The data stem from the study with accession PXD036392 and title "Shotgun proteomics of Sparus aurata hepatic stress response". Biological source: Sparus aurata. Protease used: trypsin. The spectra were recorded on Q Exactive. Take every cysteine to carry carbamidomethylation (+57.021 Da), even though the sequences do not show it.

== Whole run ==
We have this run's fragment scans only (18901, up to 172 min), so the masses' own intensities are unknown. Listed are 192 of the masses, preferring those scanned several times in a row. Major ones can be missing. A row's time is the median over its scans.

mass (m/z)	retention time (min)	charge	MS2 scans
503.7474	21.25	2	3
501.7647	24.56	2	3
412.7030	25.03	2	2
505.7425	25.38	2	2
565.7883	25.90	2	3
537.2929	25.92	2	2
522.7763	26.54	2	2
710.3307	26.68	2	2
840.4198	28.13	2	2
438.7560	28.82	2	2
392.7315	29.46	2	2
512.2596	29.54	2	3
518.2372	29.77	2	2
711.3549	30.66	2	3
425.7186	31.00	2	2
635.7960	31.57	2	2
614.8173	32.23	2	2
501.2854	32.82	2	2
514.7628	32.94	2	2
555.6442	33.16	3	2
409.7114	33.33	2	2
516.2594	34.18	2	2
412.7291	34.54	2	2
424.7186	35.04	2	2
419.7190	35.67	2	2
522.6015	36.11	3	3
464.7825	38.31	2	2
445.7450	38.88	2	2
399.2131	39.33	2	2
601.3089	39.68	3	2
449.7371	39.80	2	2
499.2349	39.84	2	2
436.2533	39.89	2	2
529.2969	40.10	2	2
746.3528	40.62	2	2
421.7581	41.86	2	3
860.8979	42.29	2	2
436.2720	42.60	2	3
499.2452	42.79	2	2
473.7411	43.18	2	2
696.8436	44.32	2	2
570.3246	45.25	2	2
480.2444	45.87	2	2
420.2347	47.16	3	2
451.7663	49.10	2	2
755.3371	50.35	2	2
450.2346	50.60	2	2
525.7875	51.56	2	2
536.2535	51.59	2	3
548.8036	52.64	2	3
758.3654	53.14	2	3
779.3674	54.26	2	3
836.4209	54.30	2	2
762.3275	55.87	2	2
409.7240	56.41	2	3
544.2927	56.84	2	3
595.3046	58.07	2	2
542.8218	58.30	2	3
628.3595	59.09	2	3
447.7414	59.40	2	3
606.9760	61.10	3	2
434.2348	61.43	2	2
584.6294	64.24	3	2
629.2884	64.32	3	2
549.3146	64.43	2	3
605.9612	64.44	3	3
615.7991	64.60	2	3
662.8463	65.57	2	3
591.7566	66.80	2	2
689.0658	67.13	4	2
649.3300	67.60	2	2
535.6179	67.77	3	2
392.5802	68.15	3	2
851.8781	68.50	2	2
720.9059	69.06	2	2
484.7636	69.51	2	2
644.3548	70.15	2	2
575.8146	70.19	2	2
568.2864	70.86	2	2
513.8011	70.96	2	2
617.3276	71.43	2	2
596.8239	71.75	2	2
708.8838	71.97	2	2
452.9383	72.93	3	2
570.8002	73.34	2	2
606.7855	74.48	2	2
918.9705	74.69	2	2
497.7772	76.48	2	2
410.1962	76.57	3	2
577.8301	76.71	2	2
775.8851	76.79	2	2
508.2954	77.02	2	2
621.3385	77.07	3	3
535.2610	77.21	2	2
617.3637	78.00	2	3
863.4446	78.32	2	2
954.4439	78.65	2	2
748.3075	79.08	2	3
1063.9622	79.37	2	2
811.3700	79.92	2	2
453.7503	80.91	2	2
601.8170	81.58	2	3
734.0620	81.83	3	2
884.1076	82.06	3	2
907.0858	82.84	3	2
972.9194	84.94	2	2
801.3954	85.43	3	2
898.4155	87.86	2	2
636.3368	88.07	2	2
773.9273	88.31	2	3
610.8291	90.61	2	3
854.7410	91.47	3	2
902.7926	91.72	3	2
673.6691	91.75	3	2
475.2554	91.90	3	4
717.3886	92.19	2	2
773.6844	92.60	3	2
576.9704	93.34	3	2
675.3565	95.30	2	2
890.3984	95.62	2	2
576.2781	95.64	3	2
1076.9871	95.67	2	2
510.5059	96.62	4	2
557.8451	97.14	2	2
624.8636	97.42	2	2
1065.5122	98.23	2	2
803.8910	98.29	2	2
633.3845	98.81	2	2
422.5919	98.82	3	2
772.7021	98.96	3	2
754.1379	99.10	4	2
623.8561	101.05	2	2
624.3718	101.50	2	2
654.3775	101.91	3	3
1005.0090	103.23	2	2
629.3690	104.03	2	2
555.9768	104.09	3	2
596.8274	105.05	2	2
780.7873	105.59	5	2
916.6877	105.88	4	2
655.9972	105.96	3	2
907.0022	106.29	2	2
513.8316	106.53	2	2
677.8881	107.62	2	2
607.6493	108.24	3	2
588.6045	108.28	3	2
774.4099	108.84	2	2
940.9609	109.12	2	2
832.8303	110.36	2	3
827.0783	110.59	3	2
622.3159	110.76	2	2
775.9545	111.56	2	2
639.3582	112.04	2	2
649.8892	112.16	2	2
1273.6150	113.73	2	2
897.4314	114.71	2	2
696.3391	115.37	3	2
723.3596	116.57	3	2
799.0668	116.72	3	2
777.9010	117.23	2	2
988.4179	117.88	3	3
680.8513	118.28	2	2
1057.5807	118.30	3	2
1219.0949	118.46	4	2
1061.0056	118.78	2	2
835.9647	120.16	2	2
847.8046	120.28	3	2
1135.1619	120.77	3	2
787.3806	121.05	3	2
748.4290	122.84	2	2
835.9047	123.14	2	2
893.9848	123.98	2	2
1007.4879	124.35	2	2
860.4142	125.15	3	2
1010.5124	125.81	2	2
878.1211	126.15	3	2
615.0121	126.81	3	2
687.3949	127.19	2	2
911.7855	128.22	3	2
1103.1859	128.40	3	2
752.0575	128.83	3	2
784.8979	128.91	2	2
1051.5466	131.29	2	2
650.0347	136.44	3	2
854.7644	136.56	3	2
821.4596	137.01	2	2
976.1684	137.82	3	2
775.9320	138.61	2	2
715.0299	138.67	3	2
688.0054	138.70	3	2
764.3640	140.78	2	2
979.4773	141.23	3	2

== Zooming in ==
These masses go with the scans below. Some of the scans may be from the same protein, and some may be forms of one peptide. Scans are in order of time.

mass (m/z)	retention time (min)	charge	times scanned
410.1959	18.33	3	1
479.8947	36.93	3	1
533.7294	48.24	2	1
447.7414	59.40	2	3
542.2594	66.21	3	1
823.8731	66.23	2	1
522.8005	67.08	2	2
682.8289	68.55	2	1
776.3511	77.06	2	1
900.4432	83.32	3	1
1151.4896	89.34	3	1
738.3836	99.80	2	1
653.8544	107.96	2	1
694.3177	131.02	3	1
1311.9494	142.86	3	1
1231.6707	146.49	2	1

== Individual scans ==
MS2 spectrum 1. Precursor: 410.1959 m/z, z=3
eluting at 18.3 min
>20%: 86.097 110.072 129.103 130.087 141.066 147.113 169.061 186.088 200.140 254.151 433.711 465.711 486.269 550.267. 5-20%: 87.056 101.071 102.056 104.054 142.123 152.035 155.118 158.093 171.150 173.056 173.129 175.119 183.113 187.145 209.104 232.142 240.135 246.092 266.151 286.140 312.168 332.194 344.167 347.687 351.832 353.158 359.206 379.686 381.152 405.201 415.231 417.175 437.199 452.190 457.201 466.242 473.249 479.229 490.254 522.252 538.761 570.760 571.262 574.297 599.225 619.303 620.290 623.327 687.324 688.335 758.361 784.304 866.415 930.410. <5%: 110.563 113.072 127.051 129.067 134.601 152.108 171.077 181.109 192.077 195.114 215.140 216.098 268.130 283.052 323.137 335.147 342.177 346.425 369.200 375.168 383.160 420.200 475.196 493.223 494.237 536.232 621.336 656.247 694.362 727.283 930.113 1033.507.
Hits:
#1 ANIGDAHAM[Oxidation]GQK, 99%
From: alanine transaminase (B6A7X7)
Peak identities: 86.10 (imm. L/I); 186.09 (b2); 465.71 (y9^2+); 129.10 (y1-H2O); 169.06 (b2-NH3); 110.07 (imm. H); 147.11 (y1); 550.27 (y5); 433.71 (y9-CH4SO^2+); 130.09 (y1-NH3); 486.27 (y5-CH4SO); 379.69 (y7^2+); 866.42 (y9-CH4SO); 344.17 (y6^2+); 104.05 (imm. M); 490.25 (y10-CH4SO^2+); 312.17 (y6-CH4SO^2+); 209.10 (internal AH); 687.32 (y6); 415.23 (y4-CH4SO); 347.69 (y7-CH4SO^2+); 522.25 (y10^2+); 437.20 (y8^2+); 758.36 (y7); 381.15 (internal GDAH); 332.19 (y3); 930.41 (y9); 623.33 (y6-CH4SO); 158.09 (a2); 87.06 (imm. N); 479.23 (y4); 405.20 (y8-CH4SO^2+); 457.20 (y9-NH3^2+); 101.07 (imm. Q); 173.06 (internal GD); 286.14 (internal IGD); 570.76 (y11-NH3^2+); 181.11 (internal AH-CO); 694.36 (y7-CH4SO)

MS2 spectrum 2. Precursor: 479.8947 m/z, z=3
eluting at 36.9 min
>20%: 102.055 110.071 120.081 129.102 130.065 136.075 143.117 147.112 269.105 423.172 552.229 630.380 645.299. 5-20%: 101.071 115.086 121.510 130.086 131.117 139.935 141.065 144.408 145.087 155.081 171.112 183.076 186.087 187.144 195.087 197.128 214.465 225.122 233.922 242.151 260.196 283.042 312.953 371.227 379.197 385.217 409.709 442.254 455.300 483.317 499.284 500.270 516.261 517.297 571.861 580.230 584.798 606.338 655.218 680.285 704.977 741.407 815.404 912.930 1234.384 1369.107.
Hits:
#1 HGNWGAGLEMHTK, 99%
From: a variant or close relative of Betaine homocysteine methyltransferase (BHMT, Q1KMD2)
Peak identities: 110.07 (imm. H); 147.11 (y1); 129.10 (y1-H2O); 552.23 (b5); 102.06 (imm. E); 645.30 (y5); 516.26 (y4); 130.09 (y1-NH3); 680.29 (b7); 385.22 (y3); 195.09 (b2); 242.15 (internal AGL); 815.40 (y7); 186.09 (internal GAG)

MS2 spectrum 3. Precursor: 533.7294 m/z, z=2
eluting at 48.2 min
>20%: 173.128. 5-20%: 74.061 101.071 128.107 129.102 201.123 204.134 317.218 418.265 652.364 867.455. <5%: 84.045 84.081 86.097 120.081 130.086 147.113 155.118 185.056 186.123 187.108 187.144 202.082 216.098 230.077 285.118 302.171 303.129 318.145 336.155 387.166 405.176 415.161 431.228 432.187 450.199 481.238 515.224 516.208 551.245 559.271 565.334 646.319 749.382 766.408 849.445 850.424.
Hits:
#1 DNMFPEDAK, 90%
From: alanine transaminase (B6A7X7)
Peak identities: 201.12 (y2-NH3); 129.10 (y1-H2O); 84.08 (imm. K-NH3); 147.11 (y1); 230.08 (b2); 130.09 (y1-NH3); 84.05 (imm. E-H2O); 120.08 (imm. F); 559.27 (y5); 202.08 (a2)
Likely co-fragmented peptide: TVTNSFTIGK, charge 2, m/z 534.29; its peaks: 204.13 (y2); 302.17 (b3); 317.22 (y3); 418.27 (y4); 565.33 (y5); 652.36 (y6); 766.41 (y7); 867.46 (y8)

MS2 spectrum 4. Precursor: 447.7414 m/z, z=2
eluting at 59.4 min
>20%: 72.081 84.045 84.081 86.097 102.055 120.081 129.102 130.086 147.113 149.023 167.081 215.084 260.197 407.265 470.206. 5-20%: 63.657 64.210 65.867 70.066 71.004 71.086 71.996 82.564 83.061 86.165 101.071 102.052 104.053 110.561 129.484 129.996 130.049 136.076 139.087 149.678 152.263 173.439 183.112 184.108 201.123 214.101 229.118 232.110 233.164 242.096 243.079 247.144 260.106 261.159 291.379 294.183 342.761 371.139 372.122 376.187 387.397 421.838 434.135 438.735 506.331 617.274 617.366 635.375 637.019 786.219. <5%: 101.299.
Hits:
#1 QMEVFIK, 99%
From: Betaine homocysteine methyltransferase (BHMT, Q1KMD2)
Peak identities: 147.11 (y1); 86.10 (imm. L/I); 120.08 (imm. F); 130.09 (y1-NH3); 84.08 (imm. K-NH3); 129.10 (y1-H2O); 260.20 (y2); 470.21 (b4-H2O); 72.08 (imm. V); 84.05 (imm. E-H2O); 102.06 (imm. E); 407.27 (y3); 372.12 (b3-NH3); 101.07 (a1); 233.16 (internal FI-CO); 242.10 (b2-H2O); 506.33 (y4); 617.27 (b5-H2O); 371.14 (b3-H2O); 243.08 (b2-NH3); 438.74 (p-H2O^2+); 635.38 (y5); 104.05 (imm. M); 247.14 (internal VF); 201.12 (internal EV-CO); 229.12 (internal EV); 617.37 (y5-H2O); 376.19 (internal EVF); 260.11 (b2); 261.16 (internal FI); 232.11 (a2)

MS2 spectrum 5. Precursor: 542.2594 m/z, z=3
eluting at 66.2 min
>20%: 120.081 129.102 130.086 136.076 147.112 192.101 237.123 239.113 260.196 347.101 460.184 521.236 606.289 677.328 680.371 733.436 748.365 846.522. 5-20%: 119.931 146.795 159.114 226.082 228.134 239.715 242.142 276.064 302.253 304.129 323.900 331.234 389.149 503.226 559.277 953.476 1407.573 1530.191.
Hits:
#1 YTGAQINEAACDLAK, 90%
From: Betaine homocysteine methyltransferase (BHMT, Q1KMD2)
Peak identities: 237.12 (a2); 136.08 (imm. Y); 677.33 (y6); 606.29 (y5); 748.37 (b7); 129.10 (y1-H2O); 147.11 (y1); 347.10 (internal ACD); 130.09 (y1-NH3); 460.18 (internal ACDL); 521.24 (b5); 331.23 (y3); 304.13 (b3-H2O); 228.13 (internal IN); 389.15 (internal CDL); 503.23 (b5-H2O); 276.06 (internal CD)

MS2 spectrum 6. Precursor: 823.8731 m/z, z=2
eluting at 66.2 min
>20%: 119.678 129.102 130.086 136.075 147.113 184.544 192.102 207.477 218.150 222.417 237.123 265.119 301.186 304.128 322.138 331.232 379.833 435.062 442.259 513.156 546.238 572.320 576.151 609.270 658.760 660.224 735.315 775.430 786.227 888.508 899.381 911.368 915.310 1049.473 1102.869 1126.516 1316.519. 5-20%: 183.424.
Hits:
#1 YTGAQINEAACDLAK + a sodium ion in place of a proton (+21.982 Da) (site open), 90%
From: Betaine homocysteine methyltransferase (BHMT, Q1KMD2)
Peak identities: 218.15 (y2); 1316.52 (b12); 147.11 (y1); 129.10 (y1-H2O); 136.08 (imm. Y); 237.12 (a2); 331.23 (y3); 304.13 (b3-H2O); 130.09 (y1-NH3); 1126.52 (y10); 265.12 (b2); 899.38 (b8); 322.14 (b3)

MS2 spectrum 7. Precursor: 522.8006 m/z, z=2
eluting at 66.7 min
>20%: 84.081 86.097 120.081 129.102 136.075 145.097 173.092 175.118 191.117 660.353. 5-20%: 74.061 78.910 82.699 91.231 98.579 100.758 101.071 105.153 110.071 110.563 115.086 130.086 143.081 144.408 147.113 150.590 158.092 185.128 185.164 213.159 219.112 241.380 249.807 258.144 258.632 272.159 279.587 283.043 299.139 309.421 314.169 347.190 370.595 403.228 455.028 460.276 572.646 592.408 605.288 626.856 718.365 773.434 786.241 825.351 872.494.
Hits:
#1 TAVLAELAEK, 99%
From: alanine transaminase (B6A7X7)
Peak identities: 173.09 (b2); 145.10 (a2); 86.10 (imm. L/I); 660.35 (y6); 84.08 (imm. K-NH3); 129.10 (y1-H2O); 272.16 (b3); 74.06 (a1); 773.43 (y7); 314.17 (internal LAE); 258.14 (y2-H2O); 347.19 (y3); 147.11 (y1); 872.49 (y8); 460.28 (y4); 130.09 (y1-NH3)

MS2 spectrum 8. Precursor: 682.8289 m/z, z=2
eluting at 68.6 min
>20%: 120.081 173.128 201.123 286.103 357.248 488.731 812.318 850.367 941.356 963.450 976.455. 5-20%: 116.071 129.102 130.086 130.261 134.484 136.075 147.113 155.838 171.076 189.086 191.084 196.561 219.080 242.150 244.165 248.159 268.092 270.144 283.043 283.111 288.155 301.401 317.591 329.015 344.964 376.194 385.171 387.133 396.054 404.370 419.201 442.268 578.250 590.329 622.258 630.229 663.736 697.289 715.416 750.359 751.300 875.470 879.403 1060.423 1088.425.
Hits:
#1 SLSTPECWGVTK, 99%
From: Betaine homocysteine methyltransferase (BHMT, Q1KMD2)
Peak identities: 173.13 (a2); 976.46 (y8); 488.73 (y8^2+); 201.12 (b2); 129.10 (y1-H2O); 130.09 (y1-NH3); 147.11 (y1); 270.14 (b3-H2O); 750.36 (y6); 387.13 (internal PEC); 879.40 (y7); 590.33 (y5); 630.23 (internal PECWG); 288.16 (b3); 248.16 (y2)

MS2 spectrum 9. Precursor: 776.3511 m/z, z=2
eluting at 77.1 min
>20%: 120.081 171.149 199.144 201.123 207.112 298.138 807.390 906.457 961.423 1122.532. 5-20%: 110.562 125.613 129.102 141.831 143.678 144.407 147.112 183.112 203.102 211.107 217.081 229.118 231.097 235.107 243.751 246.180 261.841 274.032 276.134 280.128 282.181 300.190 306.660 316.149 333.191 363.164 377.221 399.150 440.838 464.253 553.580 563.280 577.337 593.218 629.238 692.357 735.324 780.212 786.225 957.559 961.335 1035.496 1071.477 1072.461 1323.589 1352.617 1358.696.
Hits:
#1 EVSFQPEGDTEWK, 99%
From: Complement component 1 Q subcomponent-binding protein, mitochondrial (C1QBP, A0A671TRC9)
Peak identities: 961.42 (y8); 120.08 (imm. F); 201.12 (a2); 298.14 (b3-H2O); 1072.46 (b10-H2O); 229.12 (b2); 629.24 (internal PEGDTE); 333.19 (y2); 129.10 (y1-H2O); 399.15 (internal PEGD); 735.32 (y6); 563.28 (y4); 211.11 (b2-H2O); 1071.48 (y9-H2O); 147.11 (y1); 1323.59 (y11); 363.16 (internal SFQ); 316.15 (b3)
Likely co-fragmented peptide: VVTESEVDDISMVK, charge 2, m/z 775.88; its peaks: 199.14 (b2); 246.18 (y2); 300.19 (b3); 377.22 (y3); 464.25 (y4); 577.34 (y5); 807.39 (y7); 906.46 (y8); 1035.50 (y9); 1122.53 (y10); 1352.62 (y12)

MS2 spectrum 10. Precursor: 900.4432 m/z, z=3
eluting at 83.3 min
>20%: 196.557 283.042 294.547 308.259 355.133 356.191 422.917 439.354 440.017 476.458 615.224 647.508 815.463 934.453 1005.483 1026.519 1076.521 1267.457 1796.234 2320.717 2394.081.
Hits:
#1 VQQQQVVSEPQTEAAAAADNAISDTK, 60%
#2 another sequence or form, 40%
From: Erythrocyte membrane protein band 4.1 like 2 (EPB41L2, A0A671Y4R6), if the peptide is right
Peak identities: 1005.48 (y10); 1026.52 (b9); 934.45 (y9); 356.19 (b3); 1076.52 (y11)

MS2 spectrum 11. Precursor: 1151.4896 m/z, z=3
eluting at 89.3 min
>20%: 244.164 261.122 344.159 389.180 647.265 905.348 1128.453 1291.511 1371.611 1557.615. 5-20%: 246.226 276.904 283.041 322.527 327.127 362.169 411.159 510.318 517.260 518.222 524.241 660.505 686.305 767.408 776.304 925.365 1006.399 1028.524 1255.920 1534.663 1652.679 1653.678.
Hits:
#1 PYQEEEETTTAYDPYTYPNDYDLHTGDPK, 99%
From: Eukaryotic translation initiation factor 3 subunit L (EIF3L, A0A671XK34)
Peak identities: 244.16 (y2); 1371.61 (y12); 344.16 (internal PYT-H2O); 261.12 (b2); 389.18 (b3); 1557.62 (b13); 647.27 (b5); 905.35 (b7); 1653.68 (b28^2+); 362.17 (internal PYT); 1006.40 (b8); 776.30 (b6); 517.26 (y5); 1534.66 (y13); 686.31 (y12^2+); 518.22 (b4); 327.13 (internal PND); 411.16 (internal HTGD); 767.41 (y7)

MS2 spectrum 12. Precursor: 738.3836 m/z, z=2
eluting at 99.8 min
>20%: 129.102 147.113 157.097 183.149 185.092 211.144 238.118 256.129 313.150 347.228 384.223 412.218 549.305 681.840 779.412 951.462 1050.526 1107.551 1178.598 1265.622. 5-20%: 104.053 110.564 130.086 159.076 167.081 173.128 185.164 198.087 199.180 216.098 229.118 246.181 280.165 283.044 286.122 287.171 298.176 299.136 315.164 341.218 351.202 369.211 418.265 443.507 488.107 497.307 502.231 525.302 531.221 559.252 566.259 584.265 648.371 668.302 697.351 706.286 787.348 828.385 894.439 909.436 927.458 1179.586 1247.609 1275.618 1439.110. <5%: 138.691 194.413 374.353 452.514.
Hits:
#1 LPSAGVGDMVMATVK, 99%
From: Large ribosomal subunit protein uL14 (RPL23, A0A671UMH9)
Peak identities: 951.46 (y9); 681.84 (y14^2+); 1107.55 (y11); 211.14 (b2); 313.15 (internal PSAG); 183.15 (a2); 1265.62 (y13); 549.31 (y5); 129.10 (y1-H2O); 185.09 (internal PS); 1178.60 (y12); 412.22 (internal PSAGV); 238.12 (internal PSA-H2O); 779.41 (y7); 147.11 (y1); 256.13 (internal PSA); 1050.53 (y10); 347.23 (y3); 157.10 (internal GV); 298.18 (b3); 648.37 (y6); 246.18 (y2); 418.27 (y4); 927.46 (b10); 130.09 (y1-NH3); 497.31 (a6); 104.05 (imm. M); 167.08 (internal PS-H2O); 525.30 (b6); 280.17 (b3-H2O); 894.44 (y8); 351.20 (b4-H2O); 216.10 (internal SAG); 198.09 (internal SAG-H2O); 159.08 (internal SA); 341.22 (a4); 1247.61 (y13-H2O); 828.39 (b9); 697.35 (b8); 315.16 (internal SAGV); 369.21 (b4)

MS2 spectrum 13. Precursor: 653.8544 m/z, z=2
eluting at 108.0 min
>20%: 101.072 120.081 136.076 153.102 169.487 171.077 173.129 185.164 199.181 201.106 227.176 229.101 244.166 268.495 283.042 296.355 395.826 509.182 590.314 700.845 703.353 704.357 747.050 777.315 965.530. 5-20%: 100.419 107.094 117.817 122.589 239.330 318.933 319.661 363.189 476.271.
Hits:
#1 PMIYLVNLSEK, 98%
From: Obg-like ATPase 1 (LOC115597645, A0A671YQK5)
Peak identities: 201.11 (a2); 229.10 (b2); 590.31 (y5); 965.53 (y8); 136.08 (imm. Y); 476.27 (y4); 363.19 (y3)

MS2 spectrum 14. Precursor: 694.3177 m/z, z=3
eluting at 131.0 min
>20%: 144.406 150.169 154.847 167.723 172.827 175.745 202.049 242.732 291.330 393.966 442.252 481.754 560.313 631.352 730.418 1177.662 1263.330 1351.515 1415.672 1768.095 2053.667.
Hits:
#1 DDDTNFHMDFIVAASNLR, 60%
#2 another sequence or form, 40%
From: E1 ubiquitin-activating enzyme (uba1, A0A671UQN0), if the peptide is right
Peak identities: 730.42 (y7); 631.35 (y6); 560.31 (y5); 1351.52 (b11)

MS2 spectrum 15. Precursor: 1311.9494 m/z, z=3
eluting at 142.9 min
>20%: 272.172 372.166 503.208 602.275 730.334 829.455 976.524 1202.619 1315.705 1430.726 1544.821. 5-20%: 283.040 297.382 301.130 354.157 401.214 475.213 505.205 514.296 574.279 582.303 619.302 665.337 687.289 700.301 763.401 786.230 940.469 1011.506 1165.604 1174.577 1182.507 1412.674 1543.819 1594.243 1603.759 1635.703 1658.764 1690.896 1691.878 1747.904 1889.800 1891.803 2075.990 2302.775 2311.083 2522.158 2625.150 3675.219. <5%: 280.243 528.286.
Hits:
#1 AHYMVQPLAYHTPDCNCQGFIDLPEFPFALEPR, 99%
From: Betaine homocysteine methyltransferase (BHMT, Q1KMD2)
Peak identities: 1202.62 (y10); 372.17 (b3); 1315.71 (y11); 272.17 (y2); 730.33 (b6); 1430.73 (y12); 602.28 (b5); 829.46 (y7); 503.21 (b4); 976.52 (y8); 1544.82 (y13 iso1); 1543.82 (y13); 1747.90 (y15); 1412.67 (b12); 1594.24 (y27-NH3^2+); 574.28 (a5); 1011.51 (b9); 940.47 (b8); 475.21 (a4); 1174.58 (b10); 1690.90 (y14); 2522.16 (y21); 582.30 (internal PLAYH); 514.30 (y4); 354.16 (b3-H2O); 763.40 (y13-H2O^2+); 401.21 (y3); 301.13 (internal HY)

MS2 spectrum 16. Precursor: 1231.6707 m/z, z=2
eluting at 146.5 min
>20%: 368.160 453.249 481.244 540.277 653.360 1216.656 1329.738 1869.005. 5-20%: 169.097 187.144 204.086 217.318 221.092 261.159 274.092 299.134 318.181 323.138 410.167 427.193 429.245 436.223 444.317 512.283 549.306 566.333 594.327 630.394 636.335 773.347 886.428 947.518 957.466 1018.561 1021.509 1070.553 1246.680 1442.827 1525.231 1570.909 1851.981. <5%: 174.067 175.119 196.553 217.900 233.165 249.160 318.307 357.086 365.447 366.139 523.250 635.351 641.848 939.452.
Hits:
#1 YGFILPSNQIIPTASETWLALK, 99%
From: Carboxypeptidase A4 (CPA2, A0A671TW43)
Peak identities: 1216.66 (y11); 368.16 (b3); 1869.01 (y17); 453.25 (a4); 540.28 (internal PSNQI); 1329.74 (y12); 481.24 (b4); 653.36 (internal PSNQII); 427.19 (internal PSNQ); 318.18 (internal GFI); 566.33 (a5); 1442.83 (y13); 444.32 (y4); 630.39 (y5); 947.52 (y8); 299.13 (internal PSN); 1246.68 (b11); 261.16 (internal FI); 221.09 (b2); 594.33 (b5); 1018.56 (y9); 1851.98 (y17-NH3); 233.17 (internal FI-CO)

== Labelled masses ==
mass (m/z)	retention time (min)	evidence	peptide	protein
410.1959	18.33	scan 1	ANIGDAHAM[Oxidation]GQK	alanine transaminase (B6A7X7)
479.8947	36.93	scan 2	HGNWGAGLEMHTK	a variant or close relative of BHMT
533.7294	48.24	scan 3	DNMFPEDAK	alanine transaminase (B6A7X7)
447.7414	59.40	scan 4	QMEVFIK	BHMT
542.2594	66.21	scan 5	YTGAQINEAACDLAK	BHMT
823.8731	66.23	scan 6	YTGAQINEAACDLAK with a sodium ion in place of a proton (+21.982 Da) (unlocalised)	BHMT
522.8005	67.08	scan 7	TAVLAELAEK	alanine transaminase (B6A7X7)
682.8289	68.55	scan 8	SLSTPECWGVTK	BHMT
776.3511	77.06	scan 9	EVSFQPEGDTEWK	C1QBP
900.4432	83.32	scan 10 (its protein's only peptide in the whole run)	VQQQQVVSEPQTEAAAAADNAISDTK (uncertain)	EPB41L2, if the peptide is right (rests on one peptide)
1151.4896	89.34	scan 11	PYQEEEETTTAYDPYTYPNDYDLHTGDPK	EIF3L
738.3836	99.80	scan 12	LPSAGVGDMVMATVK	RPL23
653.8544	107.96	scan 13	PMIYLVNLSEK	Obg-like ATPase 1 (A0A671YQK5)
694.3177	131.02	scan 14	DDDTNFHMDFIVAASNLR (uncertain)	uba1, if the peptide is right
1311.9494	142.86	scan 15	AHYMVQPLAYHTPDCNCQGFIDLPEFPFALEPR	BHMT
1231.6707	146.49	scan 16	YGFILPSNQIIPTASETWLALK	CPA2

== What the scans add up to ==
- Scans 1, 3 and 7: 3 peptides of alanine transaminase (B6A7X7). These scans cover residues 84-95, 115-123 and 398-407 of its 514 residues.
- Scans 2, 4, 5, 6, 8 and 15: 5 peptides of Betaine homocysteine methyltransferase (BHMT, Q1KMD2) or of its close relatives.